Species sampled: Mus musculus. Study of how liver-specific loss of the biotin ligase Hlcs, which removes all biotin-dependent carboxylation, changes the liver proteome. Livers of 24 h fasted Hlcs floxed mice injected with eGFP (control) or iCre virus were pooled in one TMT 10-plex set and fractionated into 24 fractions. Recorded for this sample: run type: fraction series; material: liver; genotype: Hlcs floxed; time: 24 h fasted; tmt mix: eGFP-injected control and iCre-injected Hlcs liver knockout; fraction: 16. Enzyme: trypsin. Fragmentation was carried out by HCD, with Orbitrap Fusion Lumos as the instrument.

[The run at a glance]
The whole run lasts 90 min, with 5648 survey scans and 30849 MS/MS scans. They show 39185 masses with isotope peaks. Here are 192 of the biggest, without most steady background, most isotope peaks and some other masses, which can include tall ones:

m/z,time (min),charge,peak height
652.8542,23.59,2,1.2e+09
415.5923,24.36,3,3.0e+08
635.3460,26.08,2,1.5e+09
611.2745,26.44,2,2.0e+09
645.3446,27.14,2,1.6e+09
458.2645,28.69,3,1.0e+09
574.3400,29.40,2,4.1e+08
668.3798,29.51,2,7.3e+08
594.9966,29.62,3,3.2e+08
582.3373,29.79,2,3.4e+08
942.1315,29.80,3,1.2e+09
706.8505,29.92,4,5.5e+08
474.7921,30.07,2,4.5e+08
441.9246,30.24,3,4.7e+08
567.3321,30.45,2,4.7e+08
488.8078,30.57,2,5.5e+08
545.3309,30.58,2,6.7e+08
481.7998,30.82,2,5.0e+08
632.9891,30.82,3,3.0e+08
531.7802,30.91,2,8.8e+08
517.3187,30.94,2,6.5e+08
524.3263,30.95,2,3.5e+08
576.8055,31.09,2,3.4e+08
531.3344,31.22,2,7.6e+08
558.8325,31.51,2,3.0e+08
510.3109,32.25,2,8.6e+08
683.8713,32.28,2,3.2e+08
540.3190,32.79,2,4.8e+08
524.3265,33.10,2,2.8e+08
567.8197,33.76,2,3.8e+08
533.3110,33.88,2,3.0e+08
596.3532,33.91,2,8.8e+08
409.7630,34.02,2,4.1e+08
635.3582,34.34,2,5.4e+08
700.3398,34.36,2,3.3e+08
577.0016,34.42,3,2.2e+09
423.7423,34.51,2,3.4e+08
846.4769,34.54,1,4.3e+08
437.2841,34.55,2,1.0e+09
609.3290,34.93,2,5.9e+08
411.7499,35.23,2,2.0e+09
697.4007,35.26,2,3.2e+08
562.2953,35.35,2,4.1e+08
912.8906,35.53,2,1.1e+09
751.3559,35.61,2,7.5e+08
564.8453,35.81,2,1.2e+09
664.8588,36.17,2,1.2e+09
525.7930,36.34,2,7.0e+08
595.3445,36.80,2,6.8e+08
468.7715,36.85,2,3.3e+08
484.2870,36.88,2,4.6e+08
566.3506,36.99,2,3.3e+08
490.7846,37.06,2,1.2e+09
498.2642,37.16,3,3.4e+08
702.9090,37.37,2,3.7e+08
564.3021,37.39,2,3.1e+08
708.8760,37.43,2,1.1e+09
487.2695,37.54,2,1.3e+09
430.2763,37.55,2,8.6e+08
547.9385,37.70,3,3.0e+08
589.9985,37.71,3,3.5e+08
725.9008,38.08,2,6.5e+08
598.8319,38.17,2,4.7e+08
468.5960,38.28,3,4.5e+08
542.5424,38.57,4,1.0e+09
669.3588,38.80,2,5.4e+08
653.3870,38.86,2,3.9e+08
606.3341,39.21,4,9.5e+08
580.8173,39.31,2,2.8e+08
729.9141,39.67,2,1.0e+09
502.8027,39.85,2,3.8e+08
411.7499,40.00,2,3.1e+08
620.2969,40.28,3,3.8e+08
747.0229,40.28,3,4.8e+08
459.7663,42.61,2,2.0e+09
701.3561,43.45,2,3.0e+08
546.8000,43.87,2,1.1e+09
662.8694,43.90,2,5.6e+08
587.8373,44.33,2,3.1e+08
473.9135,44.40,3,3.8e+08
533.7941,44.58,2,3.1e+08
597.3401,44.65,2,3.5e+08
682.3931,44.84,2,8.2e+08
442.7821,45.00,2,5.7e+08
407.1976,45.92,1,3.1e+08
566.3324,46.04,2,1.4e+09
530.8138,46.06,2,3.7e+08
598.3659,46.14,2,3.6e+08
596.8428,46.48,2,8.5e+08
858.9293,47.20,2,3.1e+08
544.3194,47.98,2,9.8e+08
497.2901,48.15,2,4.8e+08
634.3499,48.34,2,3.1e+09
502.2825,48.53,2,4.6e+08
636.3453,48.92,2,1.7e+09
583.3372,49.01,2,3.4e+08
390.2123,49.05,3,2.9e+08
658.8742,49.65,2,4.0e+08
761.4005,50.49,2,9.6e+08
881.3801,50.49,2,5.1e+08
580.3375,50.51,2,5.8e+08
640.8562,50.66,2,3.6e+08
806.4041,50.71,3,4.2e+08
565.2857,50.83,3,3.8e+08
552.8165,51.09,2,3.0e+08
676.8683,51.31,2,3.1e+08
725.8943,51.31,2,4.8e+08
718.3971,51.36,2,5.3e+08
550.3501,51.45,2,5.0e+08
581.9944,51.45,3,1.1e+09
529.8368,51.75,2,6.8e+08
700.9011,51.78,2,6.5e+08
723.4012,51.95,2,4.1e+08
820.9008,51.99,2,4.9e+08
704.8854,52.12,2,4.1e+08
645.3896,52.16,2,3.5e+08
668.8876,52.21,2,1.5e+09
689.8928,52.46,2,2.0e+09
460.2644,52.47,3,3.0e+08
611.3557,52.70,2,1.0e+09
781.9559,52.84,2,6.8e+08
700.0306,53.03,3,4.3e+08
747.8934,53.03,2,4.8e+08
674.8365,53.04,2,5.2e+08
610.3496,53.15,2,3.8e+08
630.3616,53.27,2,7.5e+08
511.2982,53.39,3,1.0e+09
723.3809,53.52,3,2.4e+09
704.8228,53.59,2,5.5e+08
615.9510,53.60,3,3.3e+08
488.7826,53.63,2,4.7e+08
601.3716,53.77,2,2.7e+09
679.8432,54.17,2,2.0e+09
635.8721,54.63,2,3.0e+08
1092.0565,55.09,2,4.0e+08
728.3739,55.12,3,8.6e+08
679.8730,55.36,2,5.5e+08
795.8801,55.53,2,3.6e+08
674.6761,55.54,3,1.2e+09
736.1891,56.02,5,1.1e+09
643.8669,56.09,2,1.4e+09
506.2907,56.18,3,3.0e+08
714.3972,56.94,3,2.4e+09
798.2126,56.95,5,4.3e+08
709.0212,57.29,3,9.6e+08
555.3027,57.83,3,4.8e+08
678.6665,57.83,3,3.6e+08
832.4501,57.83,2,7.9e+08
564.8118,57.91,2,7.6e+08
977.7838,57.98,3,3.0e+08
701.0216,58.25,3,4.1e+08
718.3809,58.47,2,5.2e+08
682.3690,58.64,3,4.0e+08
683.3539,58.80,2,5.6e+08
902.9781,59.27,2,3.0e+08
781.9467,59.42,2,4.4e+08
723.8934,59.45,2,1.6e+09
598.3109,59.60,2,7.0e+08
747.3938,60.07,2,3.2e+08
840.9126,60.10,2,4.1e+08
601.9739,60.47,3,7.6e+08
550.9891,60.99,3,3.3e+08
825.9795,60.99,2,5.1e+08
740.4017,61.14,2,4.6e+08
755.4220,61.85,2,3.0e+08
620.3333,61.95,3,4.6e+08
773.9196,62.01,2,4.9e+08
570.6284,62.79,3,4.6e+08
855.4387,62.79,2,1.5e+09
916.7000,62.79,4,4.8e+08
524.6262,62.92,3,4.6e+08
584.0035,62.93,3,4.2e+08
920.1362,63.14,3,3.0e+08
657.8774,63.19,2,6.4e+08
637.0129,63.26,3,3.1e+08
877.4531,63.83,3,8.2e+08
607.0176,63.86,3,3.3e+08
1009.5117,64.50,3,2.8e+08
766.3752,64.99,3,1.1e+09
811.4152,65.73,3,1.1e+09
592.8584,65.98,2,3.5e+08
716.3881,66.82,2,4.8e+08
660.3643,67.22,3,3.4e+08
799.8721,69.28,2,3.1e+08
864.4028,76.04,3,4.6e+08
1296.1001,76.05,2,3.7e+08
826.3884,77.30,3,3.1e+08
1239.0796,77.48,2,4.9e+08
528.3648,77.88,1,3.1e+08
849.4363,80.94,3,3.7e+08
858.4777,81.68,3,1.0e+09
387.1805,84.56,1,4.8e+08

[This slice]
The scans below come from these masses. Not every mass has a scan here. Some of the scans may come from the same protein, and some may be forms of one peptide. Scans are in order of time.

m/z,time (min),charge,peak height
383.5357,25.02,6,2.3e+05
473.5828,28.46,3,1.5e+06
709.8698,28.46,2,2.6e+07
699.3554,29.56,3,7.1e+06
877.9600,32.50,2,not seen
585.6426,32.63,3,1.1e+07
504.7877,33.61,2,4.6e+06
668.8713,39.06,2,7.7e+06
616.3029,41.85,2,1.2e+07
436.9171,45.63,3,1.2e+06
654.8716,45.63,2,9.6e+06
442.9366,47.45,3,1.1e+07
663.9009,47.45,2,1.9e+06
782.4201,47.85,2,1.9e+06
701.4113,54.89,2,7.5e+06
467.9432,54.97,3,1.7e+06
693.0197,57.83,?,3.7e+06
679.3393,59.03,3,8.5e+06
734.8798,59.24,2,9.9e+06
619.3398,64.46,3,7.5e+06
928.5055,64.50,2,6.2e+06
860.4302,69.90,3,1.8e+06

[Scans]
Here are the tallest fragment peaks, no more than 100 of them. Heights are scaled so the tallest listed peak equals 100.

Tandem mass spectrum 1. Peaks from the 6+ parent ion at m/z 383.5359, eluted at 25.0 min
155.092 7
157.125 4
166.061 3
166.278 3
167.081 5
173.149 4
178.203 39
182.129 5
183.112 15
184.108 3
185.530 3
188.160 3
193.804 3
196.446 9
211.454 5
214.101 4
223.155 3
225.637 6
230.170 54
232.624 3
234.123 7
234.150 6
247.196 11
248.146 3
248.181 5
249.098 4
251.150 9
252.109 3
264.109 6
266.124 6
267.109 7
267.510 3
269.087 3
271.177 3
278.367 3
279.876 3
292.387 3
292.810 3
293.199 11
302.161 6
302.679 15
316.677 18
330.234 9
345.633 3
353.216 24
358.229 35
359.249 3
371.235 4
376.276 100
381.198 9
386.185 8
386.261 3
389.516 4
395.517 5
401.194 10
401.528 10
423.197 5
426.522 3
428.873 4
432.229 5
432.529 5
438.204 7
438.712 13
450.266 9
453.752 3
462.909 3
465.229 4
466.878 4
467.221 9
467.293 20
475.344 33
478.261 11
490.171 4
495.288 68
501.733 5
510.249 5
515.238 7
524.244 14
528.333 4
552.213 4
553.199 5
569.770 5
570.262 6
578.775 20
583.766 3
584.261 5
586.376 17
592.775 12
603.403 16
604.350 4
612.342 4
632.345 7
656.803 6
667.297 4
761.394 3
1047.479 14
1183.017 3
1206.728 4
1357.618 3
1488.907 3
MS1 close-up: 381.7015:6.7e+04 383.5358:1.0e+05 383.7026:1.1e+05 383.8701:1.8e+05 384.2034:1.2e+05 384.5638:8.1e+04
Explained peaks: 376.276 y1 +K(tmt) | 475.344 y2 +V | 603.403 y3 +Q | 358.229 b1 +(tmt)-Q | 495.288 b2 +H | 248.146 b2(2+) | 632.345 b3 +H | 316.677 b3(2+) | 211.454 b3(3+) | 761.394 b4 +E | 381.198 b4(2+) | 438.712 b5(2+) +D | 292.810 b5(3+) | 467.221 b6(2+) +G | 1047.479 b7 +N | 524.244 b7(2+) | 592.775 b8(2+) +H | 395.517 b8(3+) | 656.803 b9(2+) +Q | 438.204 b9(3+) | 359.249 y1-NH3 | 586.376 y3-NH3 | 478.261 b2-NH3 | 515.238 b7-H2O(2+) | 583.766 b8-H2O(2+) | 584.261 b8-NH3(2+) | 330.234 a1 | 467.293 a2 | 604.350 a3 | 223.155 int LH-CO | 249.098 int HE-H2O | 251.150 int LH | 252.109 int NH | 266.124 int HQ | 267.109 int HE | 510.249 int HQML | 230.170 tag ion
Putative IDs:
* (tmt)-QHHEDGNHQMLHQVK(tmt), firm
From: Beta-mannosidase (Manba, Q8K2I4)

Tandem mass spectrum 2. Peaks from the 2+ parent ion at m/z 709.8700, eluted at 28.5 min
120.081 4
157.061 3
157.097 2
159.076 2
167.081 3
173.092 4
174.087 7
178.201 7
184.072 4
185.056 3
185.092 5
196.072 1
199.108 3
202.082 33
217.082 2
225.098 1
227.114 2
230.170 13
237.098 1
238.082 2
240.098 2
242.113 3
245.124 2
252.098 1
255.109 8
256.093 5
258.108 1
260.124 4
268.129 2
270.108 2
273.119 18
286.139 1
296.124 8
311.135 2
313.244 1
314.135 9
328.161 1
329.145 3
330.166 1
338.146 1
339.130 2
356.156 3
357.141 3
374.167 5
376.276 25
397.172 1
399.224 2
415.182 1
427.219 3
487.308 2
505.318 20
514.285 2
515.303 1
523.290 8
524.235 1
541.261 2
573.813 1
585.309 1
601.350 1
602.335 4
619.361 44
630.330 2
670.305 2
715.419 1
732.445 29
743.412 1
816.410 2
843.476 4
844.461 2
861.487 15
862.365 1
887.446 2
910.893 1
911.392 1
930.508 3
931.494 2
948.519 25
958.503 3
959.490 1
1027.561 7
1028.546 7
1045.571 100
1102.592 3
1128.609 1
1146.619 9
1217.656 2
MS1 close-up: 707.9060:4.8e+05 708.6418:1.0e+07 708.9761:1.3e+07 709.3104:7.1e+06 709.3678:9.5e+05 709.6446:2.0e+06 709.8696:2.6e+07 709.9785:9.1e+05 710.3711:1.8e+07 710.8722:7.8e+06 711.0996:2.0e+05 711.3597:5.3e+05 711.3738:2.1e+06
Explained peaks: 376.276 y1 +K(tmt) | 505.318 y2 +E | 619.361 y3 +N | 732.445 y4 +L | 861.487 y5 +E | 948.519 y6 +S | 1045.571 y7 +P | 523.290 y7(2+) | 1146.619 y8 +T | 573.813 y8(2+) | 1217.656 y9 +A | 202.082 b2 +NS | 273.119 b3 +A | 374.167 b4 +T | 487.308 y2-H2O | 601.350 y3-H2O | 602.335 y3-NH3 | 715.419 y4-NH3 | 843.476 y5-H2O | 844.461 y5-NH3 | 930.508 y6-H2O | 931.494 y6-NH3 | 1027.561 y7-H2O | 1028.546 y7-NH3 | 514.285 y7-H2O(2+) | 1128.609 y8-H2O | 184.072 b2-H2O | 185.056 b2-NH3 | 255.109 b3-H2O | 256.093 b3-NH3 | 356.156 b4-H2O | 357.141 b4-NH3 | 174.087 a2 | 245.124 a3 | 157.097 int PS-CO | 159.076 int SA | 167.081 int PS-H2O | 173.092 int AT | 185.092 int PS | 199.108 int TP | 217.082 int SE | 242.113 int SAT-H2O | 260.124 int SAT | 268.129 int TPS-H2O | 286.139 int TPS | 296.124 int PSE-H2O | 314.135 int PSE | 330.166 int SEL | 415.182 int TPSE | 427.219 int PSEL | 541.261 int PSELN | 670.305 int PSELNE | 230.170 tag ion
Putative IDs:
* NSATPSELNEK(tmt), firm
From: Optineurin (Optn, Q8K3K8)

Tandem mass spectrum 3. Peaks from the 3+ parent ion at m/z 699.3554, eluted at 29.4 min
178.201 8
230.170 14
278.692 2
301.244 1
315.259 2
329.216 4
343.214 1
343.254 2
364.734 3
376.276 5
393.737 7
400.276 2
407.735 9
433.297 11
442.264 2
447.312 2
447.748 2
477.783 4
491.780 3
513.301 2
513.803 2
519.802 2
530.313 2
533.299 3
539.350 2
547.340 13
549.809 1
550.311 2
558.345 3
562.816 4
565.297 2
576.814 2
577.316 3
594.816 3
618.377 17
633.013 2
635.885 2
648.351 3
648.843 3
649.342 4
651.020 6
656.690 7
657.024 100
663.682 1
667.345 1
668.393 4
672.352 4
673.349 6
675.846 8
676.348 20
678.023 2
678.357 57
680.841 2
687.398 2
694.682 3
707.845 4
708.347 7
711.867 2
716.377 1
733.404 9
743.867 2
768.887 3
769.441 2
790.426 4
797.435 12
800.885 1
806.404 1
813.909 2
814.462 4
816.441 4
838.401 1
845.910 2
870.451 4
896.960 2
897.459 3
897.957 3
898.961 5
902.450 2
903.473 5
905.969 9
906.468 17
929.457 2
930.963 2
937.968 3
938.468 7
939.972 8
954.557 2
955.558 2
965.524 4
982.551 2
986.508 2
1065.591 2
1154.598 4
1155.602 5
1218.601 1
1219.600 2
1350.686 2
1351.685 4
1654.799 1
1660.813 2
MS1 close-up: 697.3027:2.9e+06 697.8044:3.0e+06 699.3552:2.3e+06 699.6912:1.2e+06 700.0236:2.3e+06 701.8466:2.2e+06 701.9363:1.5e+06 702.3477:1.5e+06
Explained peaks: 376.276 y1 +K(tmt) | 433.297 y2 +G | 547.340 y3 +N | 618.377 y4 +A | 733.404 y5 +D | 343.254 b1 +(tmt)-L | 400.276 b2 +G | 278.692 b3(2+) +R | 343.214 b4(2+) +E | 814.462 b5 +E | 407.735 b5(2+) | 982.551 b7 +PA | 491.780 b7(2+) | 565.297 b8(2+) +M(ox) | 530.313 y3-NH3 | 716.377 y5-NH3 | 816.441 y6-CH4SO | 903.473 y7-CH4SO | 1218.601 y10-CH4SO | 539.350 b3-NH3 | 668.393 b4-NH3 | 797.435 b5-NH3 | 447.748 b6-NH3(2+) | 965.524 b7-NH3 | 1065.591 b8-CH4SO | 315.259 a1 | 954.557 a7 | 678.023 prec-CH4SO(3+) | 230.170 tag ion | 955.558 a7 iso1 | 1219.600 y10-CH4SO iso1
Putative IDs:
* (tmt)-LGREEPAM(ox)SM(ox)DANGK(tmt), firm
From: Coatomer subunit beta' (Copb2, O55029)

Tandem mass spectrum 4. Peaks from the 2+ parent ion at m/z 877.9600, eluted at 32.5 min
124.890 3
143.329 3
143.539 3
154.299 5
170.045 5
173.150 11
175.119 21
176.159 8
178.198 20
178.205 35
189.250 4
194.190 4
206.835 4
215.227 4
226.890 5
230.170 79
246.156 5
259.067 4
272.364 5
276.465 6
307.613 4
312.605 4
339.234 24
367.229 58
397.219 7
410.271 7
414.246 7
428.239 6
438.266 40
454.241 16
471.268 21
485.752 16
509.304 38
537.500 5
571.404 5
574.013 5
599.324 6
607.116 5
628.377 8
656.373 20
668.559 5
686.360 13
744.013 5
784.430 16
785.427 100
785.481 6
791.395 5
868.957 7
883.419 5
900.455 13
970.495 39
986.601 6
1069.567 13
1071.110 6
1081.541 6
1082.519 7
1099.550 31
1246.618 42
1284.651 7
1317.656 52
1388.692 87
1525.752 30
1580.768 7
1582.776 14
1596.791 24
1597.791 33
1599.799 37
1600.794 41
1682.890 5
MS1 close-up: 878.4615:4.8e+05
Explained peaks: 175.119 y1 +R | 246.156 y2 +A | 414.246 y4 +PA | 471.268 y5 +G | 599.324 y6 +Q | 686.360 y7 +S | 785.427 y8 +V | 900.455 y9 +D | 1099.550 y11 +QA | 1246.618 y12 +F | 1317.656 y13 +A | 1388.692 y14 +A | 367.229 b1 +(tmt)-H | 438.266 b2 +A | 509.304 b3 +A | 656.373 b4 +F | 784.430 b5 +Q | 970.495 b7 +AD | 485.752 b7(2+) | 1069.567 b8 +V | 1284.651 b10 +SQ | 397.219 y4-NH3 | 454.241 y5-NH3 | 883.419 y9-NH3 | 1081.541 y11-H2O | 1082.519 y11-NH3 | 339.234 a1 | 410.271 a2 | 628.377 a4 | 868.957 prec-H2O(2+) | 230.170 tag ion
Putative IDs:
* (tmt)-HAAFQADVSQGPAAR, firm
From: (3R)-3-hydroxyacyl-CoA dehydrogenase (Hsd17b8, P50171)

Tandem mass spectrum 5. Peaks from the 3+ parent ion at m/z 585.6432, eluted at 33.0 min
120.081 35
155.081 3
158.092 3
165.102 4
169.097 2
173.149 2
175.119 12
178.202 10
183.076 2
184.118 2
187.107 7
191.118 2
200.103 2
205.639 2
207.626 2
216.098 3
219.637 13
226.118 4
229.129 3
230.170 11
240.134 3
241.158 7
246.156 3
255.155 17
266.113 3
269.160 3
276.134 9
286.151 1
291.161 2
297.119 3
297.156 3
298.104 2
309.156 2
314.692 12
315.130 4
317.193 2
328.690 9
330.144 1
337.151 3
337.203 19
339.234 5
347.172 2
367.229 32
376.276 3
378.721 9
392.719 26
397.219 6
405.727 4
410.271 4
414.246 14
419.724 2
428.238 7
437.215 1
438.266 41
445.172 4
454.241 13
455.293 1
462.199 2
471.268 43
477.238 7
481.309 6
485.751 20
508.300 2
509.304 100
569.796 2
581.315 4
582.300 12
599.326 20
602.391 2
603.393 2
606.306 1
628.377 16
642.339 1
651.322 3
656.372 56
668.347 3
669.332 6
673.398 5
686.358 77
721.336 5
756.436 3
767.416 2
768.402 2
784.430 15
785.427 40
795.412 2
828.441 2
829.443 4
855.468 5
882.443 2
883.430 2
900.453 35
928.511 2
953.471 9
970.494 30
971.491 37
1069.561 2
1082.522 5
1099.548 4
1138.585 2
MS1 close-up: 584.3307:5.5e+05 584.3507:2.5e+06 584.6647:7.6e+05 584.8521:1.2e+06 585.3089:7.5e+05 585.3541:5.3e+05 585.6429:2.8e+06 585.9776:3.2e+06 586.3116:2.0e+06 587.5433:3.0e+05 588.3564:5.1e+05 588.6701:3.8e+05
Same neutral mass as scan 4, in a different charge state. Recurring here: scan 4's y2, y4, y5, y6, y7, y8, y9 and y11.
Explained peaks: 175.119 y1 +R | 246.156 y2 +A | 317.193 y3 +A | 414.246 y4 +P | 207.626 y4(2+) | 471.268 y5 +G | 599.326 y6 +Q | 686.358 y7 +S | 785.427 y8 +V | 900.453 y9 +D | 971.491 y10 +A | 1099.548 y11 +Q | 367.229 b1 +(tmt)-H | 184.118 b1(2+) | 438.266 b2 +A | 219.637 b2(2+) | 509.304 b3 +A | 255.155 b3(2+) | 656.372 b4 +F | 328.690 b4(2+) | 784.430 b5 +Q | 392.719 b5(2+) | 855.468 b6 +A | 428.238 b6(2+) | 970.494 b7 +D | 485.751 b7(2+) | 1069.561 b8 +V | 158.092 y1-NH3 | 229.129 y2-NH3 | 397.219 y4-NH3 | 454.241 y5-NH3 | 582.300 y6-NH3 | 668.347 y7-H2O | 669.332 y7-NH3 | 768.402 y8-NH3 | 882.443 y9-H2O | 883.430 y9-NH3 | 1082.522 y11-NH3 | 419.724 b6-NH3(2+) | 953.471 b7-NH3 | 477.238 b7-NH3(2+) | 1138.585 b9-H2O | 569.796 b9-H2O(2+) | 339.234 a1 | 410.271 a2 | 481.309 a3 | 628.377 a4 | 756.436 a5 | 155.081 int GP | 169.097 int PA | 187.107 int VS | 200.103 int QA | 216.098 int SQ | 226.118 int GPA | 240.134 int PAA | 276.134 int FQ | 297.156 int GPAA | 315.130 int QAD | 347.172 int AFQ | 462.199 int FQAD | 120.081 immonium F | 230.170 tag ion
Putative IDs:
* (tmt)-HAAFQADVSQGPAAR, firm
From: (3R)-3-hydroxyacyl-CoA dehydrogenase (Hsd17b8, P50171)

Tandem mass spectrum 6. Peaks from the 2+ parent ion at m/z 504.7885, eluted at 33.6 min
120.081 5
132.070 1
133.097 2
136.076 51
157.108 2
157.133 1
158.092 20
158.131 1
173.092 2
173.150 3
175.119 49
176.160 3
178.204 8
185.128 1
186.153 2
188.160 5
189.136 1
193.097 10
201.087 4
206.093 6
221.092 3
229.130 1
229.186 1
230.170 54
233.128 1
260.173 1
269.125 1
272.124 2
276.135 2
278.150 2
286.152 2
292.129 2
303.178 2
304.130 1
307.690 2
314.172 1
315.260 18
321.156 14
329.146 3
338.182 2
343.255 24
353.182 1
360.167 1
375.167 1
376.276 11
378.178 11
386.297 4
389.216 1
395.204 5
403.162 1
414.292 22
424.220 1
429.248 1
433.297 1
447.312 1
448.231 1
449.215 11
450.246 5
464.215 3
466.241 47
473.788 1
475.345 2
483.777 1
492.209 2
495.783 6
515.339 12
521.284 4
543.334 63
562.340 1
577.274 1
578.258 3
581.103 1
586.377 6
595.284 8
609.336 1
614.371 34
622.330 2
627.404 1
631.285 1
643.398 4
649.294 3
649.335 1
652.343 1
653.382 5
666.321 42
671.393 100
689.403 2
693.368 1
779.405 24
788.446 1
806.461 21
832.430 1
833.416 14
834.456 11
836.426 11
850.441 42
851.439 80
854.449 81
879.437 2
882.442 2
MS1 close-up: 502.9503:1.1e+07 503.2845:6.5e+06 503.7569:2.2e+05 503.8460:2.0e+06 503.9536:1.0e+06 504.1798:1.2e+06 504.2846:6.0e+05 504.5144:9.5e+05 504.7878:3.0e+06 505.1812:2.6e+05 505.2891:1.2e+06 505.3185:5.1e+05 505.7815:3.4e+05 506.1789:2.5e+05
Explained peaks: 175.119 y1 +R | 338.182 y2 +Y | 395.204 y3 +G | 466.241 y4 +A | 595.284 y5 +E | 666.321 y6 +A | 343.255 b1 +(tmt)-L | 414.292 b2 +A | 543.334 b3 +E | 614.371 b4 +A | 671.393 b5 +G | 834.456 b6 +Y | 157.108 y1-H2O | 158.092 y1-NH3 | 321.156 y2-NH3 | 378.178 y3-NH3 | 448.231 y4-H2O | 449.215 y4-NH3 | 577.274 y5-H2O | 578.258 y5-NH3 | 649.294 y6-NH3 | 653.382 b5-H2O | 315.260 a1 | 386.297 a2 | 515.339 a3 | 586.377 a4 | 643.398 a5 | 806.461 a6 | 495.783 prec-H2O(2+) | 173.092 int AE-CO | 193.097 int GY-CO | 201.087 int AE | 221.092 int GY | 272.124 int AEA | 292.129 int AGY | 329.146 int AEAG | 136.076 immonium Y | 230.170 tag ion
Putative IDs:
* (tmt)-LAEAGYR, firm
From: Putative protein-lysine deacylase ABHD14B (Abhd14b, Q8VCR7)

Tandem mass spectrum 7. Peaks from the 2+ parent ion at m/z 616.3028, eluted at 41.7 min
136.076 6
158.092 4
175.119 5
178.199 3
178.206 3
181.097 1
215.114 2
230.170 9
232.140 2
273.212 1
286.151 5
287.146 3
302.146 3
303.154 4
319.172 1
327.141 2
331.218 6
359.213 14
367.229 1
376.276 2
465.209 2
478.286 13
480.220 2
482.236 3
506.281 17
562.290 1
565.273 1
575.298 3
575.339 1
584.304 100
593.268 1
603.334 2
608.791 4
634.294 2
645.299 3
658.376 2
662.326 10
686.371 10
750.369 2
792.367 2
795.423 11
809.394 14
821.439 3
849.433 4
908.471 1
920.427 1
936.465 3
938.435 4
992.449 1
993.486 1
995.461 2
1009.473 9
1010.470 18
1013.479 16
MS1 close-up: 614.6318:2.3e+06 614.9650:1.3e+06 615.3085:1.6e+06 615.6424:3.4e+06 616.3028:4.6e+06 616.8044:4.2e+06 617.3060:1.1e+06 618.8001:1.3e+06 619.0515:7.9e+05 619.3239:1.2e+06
Explained peaks: 175.119 y1 +R | 232.140 y2 +G | 319.172 y3 +S | 482.236 y4 +Y | 359.213 b1 +(tmt)-E | 506.281 b2 +F | 603.334 b3 +P | 750.369 b4 +M(ox) | 158.092 y1-NH3 | 215.114 y2-NH3 | 302.146 y3-NH3 | 465.209 y4-NH3 | 565.273 y5-CH4SO | 662.326 y6-CH4SO | 809.394 y7-CH4SO | 686.371 b4-CH4SO | 849.433 b5-CH4SO | 936.465 b6-CH4SO | 993.486 b7-CH4SO | 331.218 a1 | 478.286 a2 | 575.339 a3 | 584.304 prec-CH4SO(2+) | 136.076 immonium Y | 230.170 tag ion
Putative IDs:
* (tmt)-EFPM(ox)YSGR, firm
From: All-trans-retinol 13,14-reductase (Retsat, Q64FW2)

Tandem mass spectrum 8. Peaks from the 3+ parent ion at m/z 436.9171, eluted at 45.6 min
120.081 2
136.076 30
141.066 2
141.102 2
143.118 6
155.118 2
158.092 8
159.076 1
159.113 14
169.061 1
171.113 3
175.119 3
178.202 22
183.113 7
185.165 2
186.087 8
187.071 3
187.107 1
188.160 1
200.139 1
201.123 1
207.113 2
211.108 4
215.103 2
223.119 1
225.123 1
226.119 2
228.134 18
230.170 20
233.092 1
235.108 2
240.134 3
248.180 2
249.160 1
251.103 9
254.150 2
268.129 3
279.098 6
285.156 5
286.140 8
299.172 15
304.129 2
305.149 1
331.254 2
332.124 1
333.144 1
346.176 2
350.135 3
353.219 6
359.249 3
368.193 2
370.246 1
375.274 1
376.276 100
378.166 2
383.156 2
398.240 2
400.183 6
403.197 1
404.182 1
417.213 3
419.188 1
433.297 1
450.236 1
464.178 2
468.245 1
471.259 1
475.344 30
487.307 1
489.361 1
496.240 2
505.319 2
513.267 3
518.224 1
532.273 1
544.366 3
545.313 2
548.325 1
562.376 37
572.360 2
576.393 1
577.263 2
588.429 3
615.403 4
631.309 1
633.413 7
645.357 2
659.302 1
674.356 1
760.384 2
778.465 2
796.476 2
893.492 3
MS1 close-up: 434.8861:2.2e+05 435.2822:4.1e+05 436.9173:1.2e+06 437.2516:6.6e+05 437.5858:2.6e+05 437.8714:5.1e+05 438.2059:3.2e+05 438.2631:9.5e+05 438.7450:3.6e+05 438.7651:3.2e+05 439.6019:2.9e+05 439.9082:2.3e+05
Explained peaks: 376.276 y1 +K(tmt) | 475.344 y2 +V | 562.376 y3 +S | 633.413 y4 +A | 796.476 y5 +Y | 228.134 b2 +IN | 299.172 b3 +A | 398.240 b4 +V | 513.267 b5 +D | 359.249 y1-NH3 | 544.366 y3-H2O | 615.403 y4-H2O | 778.465 y5-H2O | 893.492 y6-H2O | 211.108 b2-NH3 | 496.240 b5-NH3 | 659.302 b6-NH3 | 200.139 a2 | 370.246 a4 | 141.066 int AS-H2O | 143.118 int AV-CO | 158.092 int NA-CO | 159.076 int AS | 159.113 int SV-CO | 171.113 int AV | 186.087 int NA | 187.107 int SV | 207.113 int YA-CO | 215.103 int VD | 235.108 int YA | 251.103 int DY-CO | 279.098 int DY | 285.156 int NAV | 286.140 int AVD | 350.135 int DYA | 378.166 int VDY | 400.183 int NAVD | 136.076 immonium Y | 230.170 tag ion
Putative IDs:
* INAVDYASVK(tmt), firm
From: Putative protein-lysine deacylase ABHD14B (Abhd14b, Q8VCR7)

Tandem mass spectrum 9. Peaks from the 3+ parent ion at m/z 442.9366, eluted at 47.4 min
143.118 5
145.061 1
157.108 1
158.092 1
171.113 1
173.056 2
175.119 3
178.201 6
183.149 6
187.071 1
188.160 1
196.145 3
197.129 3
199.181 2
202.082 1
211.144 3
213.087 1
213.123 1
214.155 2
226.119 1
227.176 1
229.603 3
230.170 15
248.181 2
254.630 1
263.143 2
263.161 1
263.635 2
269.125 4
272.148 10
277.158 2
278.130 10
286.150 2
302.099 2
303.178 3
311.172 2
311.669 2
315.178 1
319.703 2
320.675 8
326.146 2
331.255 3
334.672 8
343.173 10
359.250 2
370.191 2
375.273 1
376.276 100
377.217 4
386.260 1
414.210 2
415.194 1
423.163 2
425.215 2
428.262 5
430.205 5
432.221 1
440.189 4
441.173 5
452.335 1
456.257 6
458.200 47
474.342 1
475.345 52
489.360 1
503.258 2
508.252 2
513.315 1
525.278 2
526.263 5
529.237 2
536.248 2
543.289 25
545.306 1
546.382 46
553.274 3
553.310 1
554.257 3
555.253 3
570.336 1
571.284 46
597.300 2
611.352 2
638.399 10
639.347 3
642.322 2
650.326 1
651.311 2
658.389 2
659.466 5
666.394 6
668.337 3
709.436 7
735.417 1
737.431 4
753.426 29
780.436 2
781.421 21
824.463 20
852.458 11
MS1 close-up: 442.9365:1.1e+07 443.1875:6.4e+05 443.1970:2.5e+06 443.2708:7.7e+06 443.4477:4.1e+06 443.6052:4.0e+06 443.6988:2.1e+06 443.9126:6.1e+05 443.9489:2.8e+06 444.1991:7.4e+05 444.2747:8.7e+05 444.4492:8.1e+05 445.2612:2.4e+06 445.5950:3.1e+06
Explained peaks: 376.276 y1 +K(tmt) | 475.345 y2 +V | 546.382 y3 +A | 659.466 y4 +L | 173.056 b2 +DG | 302.099 b3 +E | 458.200 b4 +R | 229.603 b4(2+) | 571.284 b5 +L | 668.337 b6 +P | 334.672 b6(2+) | 781.421 b7 +L | 852.458 b8 +A | 359.250 y1-NH3 | 440.189 b4-H2O | 441.173 b4-NH3 | 553.274 b5-H2O | 554.257 b5-NH3 | 650.326 b6-H2O | 651.311 b6-NH3 | 145.061 a2 | 430.205 a4 | 543.289 a5 | 753.426 a7 | 824.463 a8 | 143.118 int AV-CO | 171.113 int AV | 183.149 int LP-CO | 187.071 int GE | 211.144 int LP | 286.150 int ER | 343.173 int GER | 456.257 int GERL | 230.170 tag ion
Putative IDs:
* DGERLPLAVK(tmt), firm
From: Coatomer subunit beta' (Copb2, O55029)

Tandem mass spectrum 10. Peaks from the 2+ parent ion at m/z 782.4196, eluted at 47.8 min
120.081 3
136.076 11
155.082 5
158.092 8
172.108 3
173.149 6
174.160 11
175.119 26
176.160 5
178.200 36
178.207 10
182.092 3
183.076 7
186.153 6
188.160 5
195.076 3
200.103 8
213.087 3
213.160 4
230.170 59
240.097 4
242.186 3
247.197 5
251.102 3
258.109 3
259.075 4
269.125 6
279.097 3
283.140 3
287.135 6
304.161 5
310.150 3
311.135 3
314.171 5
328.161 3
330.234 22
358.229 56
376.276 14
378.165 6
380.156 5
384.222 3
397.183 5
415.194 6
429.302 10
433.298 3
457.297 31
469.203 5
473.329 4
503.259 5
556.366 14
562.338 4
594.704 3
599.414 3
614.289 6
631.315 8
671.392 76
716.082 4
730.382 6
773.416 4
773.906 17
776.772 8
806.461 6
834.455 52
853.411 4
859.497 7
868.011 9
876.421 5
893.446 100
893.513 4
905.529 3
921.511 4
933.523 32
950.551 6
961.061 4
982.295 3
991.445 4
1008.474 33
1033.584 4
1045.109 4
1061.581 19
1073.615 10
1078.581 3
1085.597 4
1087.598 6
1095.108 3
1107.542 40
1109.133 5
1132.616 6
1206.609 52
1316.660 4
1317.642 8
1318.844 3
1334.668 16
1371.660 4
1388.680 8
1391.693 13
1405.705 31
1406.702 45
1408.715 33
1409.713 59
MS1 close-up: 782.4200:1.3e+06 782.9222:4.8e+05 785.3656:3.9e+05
Explained peaks: 175.119 y1 +R | 304.161 y2 +E | 503.259 y4 +AQ | 631.315 y5 +Q | 730.382 y6 +V | 893.446 y7 +Y | 1008.474 y8 +D | 1107.542 y9 +V | 1206.609 y10 +V | 358.229 b1 +(tmt)-Q | 457.297 b2 +V | 556.366 b3 +V | 671.392 b4 +D | 834.455 b5 +Y | 933.523 b6 +V | 1061.581 b7 +Q | 1132.616 b8 +A | 158.092 y1-NH3 | 287.135 y2-NH3 | 415.194 y3-NH3 | 614.289 y5-NH3 | 876.421 y7-NH3 | 991.445 y8-NH3 | 330.234 a1 | 429.302 a2 | 806.461 a5 | 905.529 a6 | 1033.584 a7 | 773.416 prec-H2O(2+) | 773.906 prec-NH3(2+) | 172.108 int QA-CO | 200.103 int QA | 240.097 int QE-H2O | 251.102 int DY-CO | 258.109 int QE | 279.097 int DY | 314.171 int VVD | 328.161 int QAQ | 378.165 int VDY | 136.076 immonium Y | 230.170 tag ion
Putative IDs:
* (tmt)-QVVDYVQAQER, firm
From: Protein PML (Pml, Q60953)

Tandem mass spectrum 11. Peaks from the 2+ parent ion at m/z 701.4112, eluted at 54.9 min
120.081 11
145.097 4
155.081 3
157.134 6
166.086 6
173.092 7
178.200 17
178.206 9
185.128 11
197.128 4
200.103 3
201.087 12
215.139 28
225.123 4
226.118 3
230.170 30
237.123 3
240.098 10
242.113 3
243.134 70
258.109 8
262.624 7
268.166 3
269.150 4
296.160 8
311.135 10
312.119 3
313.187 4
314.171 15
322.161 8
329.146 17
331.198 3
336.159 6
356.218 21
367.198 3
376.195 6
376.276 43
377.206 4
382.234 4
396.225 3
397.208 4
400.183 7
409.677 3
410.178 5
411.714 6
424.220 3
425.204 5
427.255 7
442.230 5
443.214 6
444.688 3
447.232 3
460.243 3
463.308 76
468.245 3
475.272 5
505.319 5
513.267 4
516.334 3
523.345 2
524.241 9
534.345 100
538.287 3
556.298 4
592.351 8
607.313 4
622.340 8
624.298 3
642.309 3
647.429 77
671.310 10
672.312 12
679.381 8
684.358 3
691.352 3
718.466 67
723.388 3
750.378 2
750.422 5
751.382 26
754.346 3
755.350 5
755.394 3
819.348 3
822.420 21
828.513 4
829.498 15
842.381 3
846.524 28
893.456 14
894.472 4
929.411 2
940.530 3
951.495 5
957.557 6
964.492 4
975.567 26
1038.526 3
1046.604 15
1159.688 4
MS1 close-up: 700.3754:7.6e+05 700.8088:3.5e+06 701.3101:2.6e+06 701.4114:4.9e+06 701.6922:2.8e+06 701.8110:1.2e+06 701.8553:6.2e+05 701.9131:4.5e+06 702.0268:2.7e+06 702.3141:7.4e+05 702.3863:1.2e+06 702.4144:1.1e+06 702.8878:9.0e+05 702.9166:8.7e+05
Explained peaks: 376.276 y1 +K(tmt) | 463.308 y2 +S | 534.345 y3 +A | 647.429 y4 +L | 718.466 y5 +A | 846.524 y6 +Q | 975.567 y7 +E | 1046.604 y8 +A | 1159.688 y9 +L | 243.134 b2 +LE | 356.218 b3 +L | 427.255 b4 +A | 556.298 b5 +E | 684.358 b6 +Q | 755.394 b7 +A | 516.334 y3-H2O | 828.513 y6-H2O | 829.498 y6-NH3 | 957.557 y7-H2O | 225.123 b2-H2O | 538.287 b5-H2O | 215.139 a2 | 157.134 int LA-CO | 173.092 int AE-CO | 185.128 int LA | 200.103 int QA | 201.087 int AE | 240.098 int EQ-H2O | 258.109 int EQ | 296.160 int ELA-H2O | 311.135 int AEQ-H2O | 313.187 int QAL | 314.171 int ELA | 329.146 int AEQ | 400.183 int AEQA | 442.230 int LAEQ | 443.214 int ELAE | 230.170 tag ion
Putative IDs:
* LELAEQALASK(tmt), firm
From: Optineurin (Optn, Q8K3K8)

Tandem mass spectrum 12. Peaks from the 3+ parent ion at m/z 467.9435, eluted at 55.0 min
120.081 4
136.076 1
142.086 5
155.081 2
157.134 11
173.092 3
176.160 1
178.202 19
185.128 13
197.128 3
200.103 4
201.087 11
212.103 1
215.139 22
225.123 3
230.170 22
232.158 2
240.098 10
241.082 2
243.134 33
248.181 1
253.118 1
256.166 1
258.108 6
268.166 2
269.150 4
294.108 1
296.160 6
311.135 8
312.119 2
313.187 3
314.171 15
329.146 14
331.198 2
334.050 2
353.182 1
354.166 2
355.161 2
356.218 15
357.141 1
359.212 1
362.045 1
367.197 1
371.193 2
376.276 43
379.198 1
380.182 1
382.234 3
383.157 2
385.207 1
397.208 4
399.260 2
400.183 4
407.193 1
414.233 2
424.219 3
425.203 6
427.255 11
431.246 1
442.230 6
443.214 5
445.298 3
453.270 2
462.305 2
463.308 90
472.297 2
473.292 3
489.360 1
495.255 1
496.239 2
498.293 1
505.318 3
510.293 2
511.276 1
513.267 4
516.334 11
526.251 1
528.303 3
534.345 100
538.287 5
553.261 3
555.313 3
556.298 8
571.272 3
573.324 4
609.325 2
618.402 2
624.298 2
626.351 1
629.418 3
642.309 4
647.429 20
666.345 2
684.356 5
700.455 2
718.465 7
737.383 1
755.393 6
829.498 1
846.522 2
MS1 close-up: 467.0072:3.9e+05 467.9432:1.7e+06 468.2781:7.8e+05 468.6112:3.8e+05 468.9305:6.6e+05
The same neutral mass as scan 11, in a different charge state and at about the same time. Shared peaks include that scan's b6, b7, y1, y2, y3, y4, y5 and y6.
Explained peaks: 376.276 y1 +K(tmt) | 463.308 y2 +S | 232.158 y2(2+) | 534.345 y3 +A | 647.429 y4 +L | 718.465 y5 +A | 846.522 y6 +Q | 243.134 b2 +LE | 356.218 b3 +L | 427.255 b4 +A | 556.298 b5 +E | 684.356 b6 +Q | 755.393 b7 +A | 445.298 y2-H2O | 516.334 y3-H2O | 629.418 y4-H2O | 700.455 y5-H2O | 829.498 y6-NH3 | 225.123 b2-H2O | 538.287 b5-H2O | 666.345 b6-H2O | 737.383 b7-H2O | 215.139 a2 | 399.260 a4 | 528.303 a5 | 157.134 int LA-CO | 173.092 int AE-CO | 185.128 int LA | 200.103 int QA | 201.087 int AE | 240.098 int EQ-H2O | 256.166 int ALA | 258.108 int EQ | 296.160 int ELA-H2O | 311.135 int AEQ-H2O | 313.187 int QAL | 314.171 int ELA | 329.146 int AEQ | 400.183 int AEQA | 442.230 int LAEQ | 443.214 int ELAE | 230.170 tag ion
Putative IDs:
* LELAEQALASK(tmt), firm
From: Optineurin (Optn, Q8K3K8)

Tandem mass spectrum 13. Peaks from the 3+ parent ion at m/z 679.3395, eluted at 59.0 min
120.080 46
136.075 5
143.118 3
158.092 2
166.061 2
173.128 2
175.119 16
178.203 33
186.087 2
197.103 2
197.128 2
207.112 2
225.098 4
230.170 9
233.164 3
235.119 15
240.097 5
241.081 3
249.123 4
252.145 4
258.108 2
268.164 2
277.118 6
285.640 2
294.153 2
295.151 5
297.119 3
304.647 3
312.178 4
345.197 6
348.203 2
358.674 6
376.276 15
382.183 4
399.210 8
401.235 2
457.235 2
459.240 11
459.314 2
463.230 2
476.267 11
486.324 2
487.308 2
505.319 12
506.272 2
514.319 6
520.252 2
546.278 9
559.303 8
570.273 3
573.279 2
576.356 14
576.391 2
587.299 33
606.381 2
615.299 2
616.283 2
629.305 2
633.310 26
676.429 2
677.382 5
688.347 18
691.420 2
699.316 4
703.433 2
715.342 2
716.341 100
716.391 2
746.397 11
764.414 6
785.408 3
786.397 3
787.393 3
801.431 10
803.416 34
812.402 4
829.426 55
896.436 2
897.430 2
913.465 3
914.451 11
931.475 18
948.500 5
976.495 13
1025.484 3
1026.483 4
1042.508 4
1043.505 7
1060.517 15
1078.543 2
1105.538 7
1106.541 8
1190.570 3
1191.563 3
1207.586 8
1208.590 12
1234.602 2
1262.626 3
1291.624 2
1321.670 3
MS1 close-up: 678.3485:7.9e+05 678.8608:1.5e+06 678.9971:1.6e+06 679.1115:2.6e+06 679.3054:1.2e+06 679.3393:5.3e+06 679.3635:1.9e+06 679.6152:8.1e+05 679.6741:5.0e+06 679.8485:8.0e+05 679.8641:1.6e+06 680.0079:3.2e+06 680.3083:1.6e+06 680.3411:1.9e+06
Explained peaks: 175.119 y1 +R | 312.178 y2 +H | 399.210 y3 +S | 546.278 y4 +F | 633.310 y5 +S | 746.397 y6 +L | 803.416 y7 +G | 931.475 y8 +Q | 1060.517 y9 +E | 1207.586 y10 +F | 345.197 b1 +(tmt)-D | 459.240 b2 +N | 587.299 b3 +Q | 716.341 b4 +E | 829.426 b5 +L | 976.495 b6 +F | 1105.538 b7 +E | 158.092 y1-NH3 | 295.151 y2-NH3 | 382.183 y3-NH3 | 615.299 y5-H2O | 616.283 y5-NH3 | 785.408 y7-H2O | 913.465 y8-H2O | 914.451 y8-NH3 | 457.235 y8-H2O(2+) | 1042.508 y9-H2O | 1190.570 y10-NH3 | 570.273 b3-NH3 | 699.316 b4-NH3 | 812.402 b5-NH3 | 559.303 a3 | 688.347 a4 | 801.431 a5 | 948.500 a6 | 186.087 int QG | 197.103 int SH-CO | 225.098 int SH | 240.097 int QE-H2O | 249.123 int FE-CO | 258.108 int QE | 277.118 int FE | 120.080 immonium F | 230.170 tag ion | 1106.541 b7 iso1 | 1191.563 y10-NH3 iso1
Putative IDs:
* (tmt)-DNQELFEQGLSFSHR, firm
From: Large ribosomal subunit protein mL44 (Mrpl44, Q9CY73)

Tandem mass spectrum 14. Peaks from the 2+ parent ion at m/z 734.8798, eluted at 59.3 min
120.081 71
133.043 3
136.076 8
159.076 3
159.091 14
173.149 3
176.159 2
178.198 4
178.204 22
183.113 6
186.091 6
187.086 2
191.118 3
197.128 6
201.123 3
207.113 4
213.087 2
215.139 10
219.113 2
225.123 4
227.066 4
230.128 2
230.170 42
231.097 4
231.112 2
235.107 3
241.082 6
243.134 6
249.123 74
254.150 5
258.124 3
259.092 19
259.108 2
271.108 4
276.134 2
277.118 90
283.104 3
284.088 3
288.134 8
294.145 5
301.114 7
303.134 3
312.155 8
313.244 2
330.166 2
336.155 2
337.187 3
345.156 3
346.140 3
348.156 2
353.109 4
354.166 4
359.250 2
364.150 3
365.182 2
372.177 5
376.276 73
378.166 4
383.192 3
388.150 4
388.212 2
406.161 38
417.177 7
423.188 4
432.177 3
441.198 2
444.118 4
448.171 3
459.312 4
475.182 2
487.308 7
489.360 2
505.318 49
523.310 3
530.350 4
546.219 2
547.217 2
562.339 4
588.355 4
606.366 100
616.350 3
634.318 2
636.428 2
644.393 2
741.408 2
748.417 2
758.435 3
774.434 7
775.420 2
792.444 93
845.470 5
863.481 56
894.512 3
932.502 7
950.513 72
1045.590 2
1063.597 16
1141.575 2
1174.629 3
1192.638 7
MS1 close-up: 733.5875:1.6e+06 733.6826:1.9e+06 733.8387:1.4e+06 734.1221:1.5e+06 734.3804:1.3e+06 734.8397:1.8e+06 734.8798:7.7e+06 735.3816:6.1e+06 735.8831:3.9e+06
Explained peaks: 376.276 y1 +K(tmt) | 505.318 y2 +E | 606.366 y3 +T | 792.444 y4 +W | 863.481 y5 +A | 950.513 y6 +S | 1063.597 y7 +L | 1192.638 y8 +E | 277.118 b2 +FE | 406.161 b3 +E | 359.250 y1-NH3 | 487.308 y2-H2O | 588.355 y3-H2O | 774.434 y4-H2O | 775.420 y4-NH3 | 845.470 y5-H2O | 932.502 y6-H2O | 1045.590 y7-H2O | 1174.629 y8-H2O | 259.108 b2-H2O | 388.150 b3-H2O | 249.123 a2 | 378.166 a3 | 159.076 int SA | 183.113 int LS-H2O | 201.123 int LS | 213.087 int TE-H2O | 215.139 int EL-CO | 225.123 int EL-H2O | 230.128 int AW-CO | 231.097 int TE | 241.082 int EE-H2O | 243.134 int EL | 258.124 int AW | 259.092 int EE | 288.134 int WT | 312.155 int ELS-H2O | 330.166 int ELS | 345.156 int SAW | 354.166 int EEL-H2O | 372.177 int EEL | 417.177 int WTE | 120.081 immonium F | 159.091 immonium W | 230.170 tag ion
Putative IDs:
* FEELSAWTEK(tmt), firm
From: Optineurin (Optn, Q8K3K8)

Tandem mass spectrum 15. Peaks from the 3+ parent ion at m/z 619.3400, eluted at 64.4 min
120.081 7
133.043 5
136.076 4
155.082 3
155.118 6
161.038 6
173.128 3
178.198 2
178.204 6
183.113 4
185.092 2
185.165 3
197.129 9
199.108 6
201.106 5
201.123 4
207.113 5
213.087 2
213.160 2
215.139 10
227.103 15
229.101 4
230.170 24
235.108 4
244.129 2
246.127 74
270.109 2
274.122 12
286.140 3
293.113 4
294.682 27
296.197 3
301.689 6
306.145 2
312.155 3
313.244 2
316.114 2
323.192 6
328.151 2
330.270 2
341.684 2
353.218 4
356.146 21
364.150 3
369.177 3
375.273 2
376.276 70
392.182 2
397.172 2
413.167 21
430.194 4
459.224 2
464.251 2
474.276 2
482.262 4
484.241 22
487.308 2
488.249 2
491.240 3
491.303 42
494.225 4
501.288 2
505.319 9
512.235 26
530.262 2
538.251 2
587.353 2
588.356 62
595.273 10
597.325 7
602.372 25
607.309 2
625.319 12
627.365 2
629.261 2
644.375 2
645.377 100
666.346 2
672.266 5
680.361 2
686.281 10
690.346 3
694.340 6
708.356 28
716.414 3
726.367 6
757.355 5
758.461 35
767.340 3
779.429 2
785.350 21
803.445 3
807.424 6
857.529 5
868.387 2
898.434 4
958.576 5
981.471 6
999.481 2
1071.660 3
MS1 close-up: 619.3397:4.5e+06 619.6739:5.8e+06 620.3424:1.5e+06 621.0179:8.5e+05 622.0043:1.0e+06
Explained peaks: 376.276 y1 +K(tmt) | 491.303 y2 +D | 588.356 y3 +P | 294.682 y3(2+) | 645.377 y4 +G | 323.192 y4(2+) | 758.461 y5 +L | 857.529 y6 +V | 958.576 y7 +T | 1071.660 y8 +L | 274.122 b2 +C(cam)I | 629.261 b5 +PEE | 686.281 b6 +G | 785.350 b7 +V | 898.434 b8 +L | 999.481 b9 +T | 474.276 y2-NH3 | 627.365 y4-H2O | 767.340 b7-H2O | 981.471 b9-H2O | 133.043 a1 | 246.127 a2 | 757.355 a7 | 155.082 int GP | 173.128 int TV-CO | 183.113 int TV-H2O | 185.092 int PD-CO | 185.165 int VL-CO | 197.129 int LT-H2O | 199.108 int PE-CO | 201.123 int TV | 213.087 int PD | 213.160 int VL | 215.139 int LT | 227.103 int PE | 270.109 int GPD | 286.140 int EGV | 316.114 int EEG | 356.146 int PEE | 413.167 int PEEG | 512.235 int PEEGV | 625.319 int PEEGVL | 230.170 tag ion
Putative IDs:
* C(cam)IPEEGVLTVLGPDK(tmt), firm
From: Kynurenine 3-monooxygenase (Kmo, Q91WN4)

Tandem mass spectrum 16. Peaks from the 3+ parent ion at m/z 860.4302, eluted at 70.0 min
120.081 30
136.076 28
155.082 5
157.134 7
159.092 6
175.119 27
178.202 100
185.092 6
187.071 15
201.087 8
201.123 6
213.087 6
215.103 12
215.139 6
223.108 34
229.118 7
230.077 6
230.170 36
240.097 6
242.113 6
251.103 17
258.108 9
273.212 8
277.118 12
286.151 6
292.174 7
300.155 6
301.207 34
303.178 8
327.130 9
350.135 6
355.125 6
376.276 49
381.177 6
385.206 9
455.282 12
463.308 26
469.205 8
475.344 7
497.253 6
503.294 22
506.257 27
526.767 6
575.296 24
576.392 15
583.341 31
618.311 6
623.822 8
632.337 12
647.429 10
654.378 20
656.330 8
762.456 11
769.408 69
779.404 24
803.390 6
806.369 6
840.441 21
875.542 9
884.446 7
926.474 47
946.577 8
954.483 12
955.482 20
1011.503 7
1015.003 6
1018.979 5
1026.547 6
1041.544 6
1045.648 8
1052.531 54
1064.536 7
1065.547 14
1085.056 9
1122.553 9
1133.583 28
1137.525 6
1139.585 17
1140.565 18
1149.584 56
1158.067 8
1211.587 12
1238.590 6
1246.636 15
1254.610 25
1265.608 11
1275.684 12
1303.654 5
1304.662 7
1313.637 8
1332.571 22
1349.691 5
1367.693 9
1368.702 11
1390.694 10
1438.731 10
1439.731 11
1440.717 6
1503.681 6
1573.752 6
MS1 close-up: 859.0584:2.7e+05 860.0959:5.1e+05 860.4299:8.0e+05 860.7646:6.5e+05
Explained peaks: 175.119 y1 +R | 303.178 y2 +Q | 503.294 y4 +SL | 632.337 y5 +E | 779.404 y6 +F | 926.474 y7 +F | 1139.585 y9 +NV | 1254.610 y10 +D | 1367.693 y11 +L | 1438.731 y12 +A | 301.207 b1 +(tmt)-A | 455.282 b3 +PG | 583.341 b4 +Q | 654.378 b5 +A | 769.408 b6 +D | 840.441 b7 +A | 954.483 b8 +N | 1011.503 b9 +G | 1211.587 b11 +EA | 286.151 y2-NH3 | 1349.691 y11-H2O | 273.212 a1 | 258.108 int ADA | 300.155 int ALD | 469.205 int PGQAD | 120.081 immonium F | 230.170 tag ion | 955.482 b8 iso1 | 1368.702 y11 iso1 | 1439.731 y12 iso1
Putative IDs:
* (tmt)-APGQADANGEALDNVFFESLQR at M+1, firm
From: Protein PML (Pml, Q60953)

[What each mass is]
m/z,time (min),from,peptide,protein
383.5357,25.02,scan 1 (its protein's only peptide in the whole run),(tmt)-QHHEDGNHQMLHQVK(tmt),Manba (rests on one peptide)
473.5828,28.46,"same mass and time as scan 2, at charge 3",NSATPSELNEK(tmt),Optn
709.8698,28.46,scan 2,NSATPSELNEK(tmt),Optn
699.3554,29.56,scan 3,(tmt)-LGREEPAM(ox)SM(ox)DANGK(tmt),Copb2
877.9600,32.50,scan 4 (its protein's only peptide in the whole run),(tmt)-HAAFQADVSQGPAAR,Hsd17b8 (rests on one peptide)
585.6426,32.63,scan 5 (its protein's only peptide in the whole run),(tmt)-HAAFQADVSQGPAAR,Hsd17b8 (rests on one peptide)
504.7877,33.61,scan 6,(tmt)-LAEAGYR,Abhd14b
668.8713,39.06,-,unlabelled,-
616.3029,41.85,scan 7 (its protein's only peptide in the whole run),(tmt)-EFPM(ox)YSGR,Retsat (rests on one peptide)
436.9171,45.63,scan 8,INAVDYASVK(tmt),Abhd14b
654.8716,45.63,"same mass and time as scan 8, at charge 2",INAVDYASVK(tmt),Abhd14b
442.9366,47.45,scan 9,DGERLPLAVK(tmt),Copb2
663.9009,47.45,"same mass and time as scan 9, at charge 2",DGERLPLAVK(tmt),Copb2
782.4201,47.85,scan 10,(tmt)-QVVDYVQAQER,Pml
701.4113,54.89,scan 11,LELAEQALASK(tmt),Optn
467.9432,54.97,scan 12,LELAEQALASK(tmt),Optn
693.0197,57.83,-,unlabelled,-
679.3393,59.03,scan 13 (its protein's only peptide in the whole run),(tmt)-DNQELFEQGLSFSHR,Mrpl44 (rests on one peptide)
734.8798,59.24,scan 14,FEELSAWTEK(tmt),Optn
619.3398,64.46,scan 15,C(cam)IPEEGVLTVLGPDK(tmt),Kmo
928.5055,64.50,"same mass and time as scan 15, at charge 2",C(cam)IPEEGVLTVLGPDK(tmt),Kmo
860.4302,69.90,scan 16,(tmt)-APGQADANGEALDNVFFESLQR at M+1,Pml

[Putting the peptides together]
- Scans 2, 11, 12 and 14: 3 peptides of Optineurin (Optn, Q8K3K8). These scans cover residues 69-78, 344-354 and 433-443 of its 584 residues.
- Scans 3 and 9: 2 peptides of Coatomer subunit beta' (Copb2, O55029). These scans cover residues 299-313 and 337-346 of its 905 residues.
- Scans 6 and 8: 2 peptides of Putative protein-lysine deacylase ABHD14B (Abhd14b, Q8VCR7). These scans cover residues 57-63 and 142-151 of its 210 residues.
- Scans 10 and 16: 2 peptides of Protein PML (Pml, Q60953). These scans cover residues 98-119 and 289-299 of its 885 residues.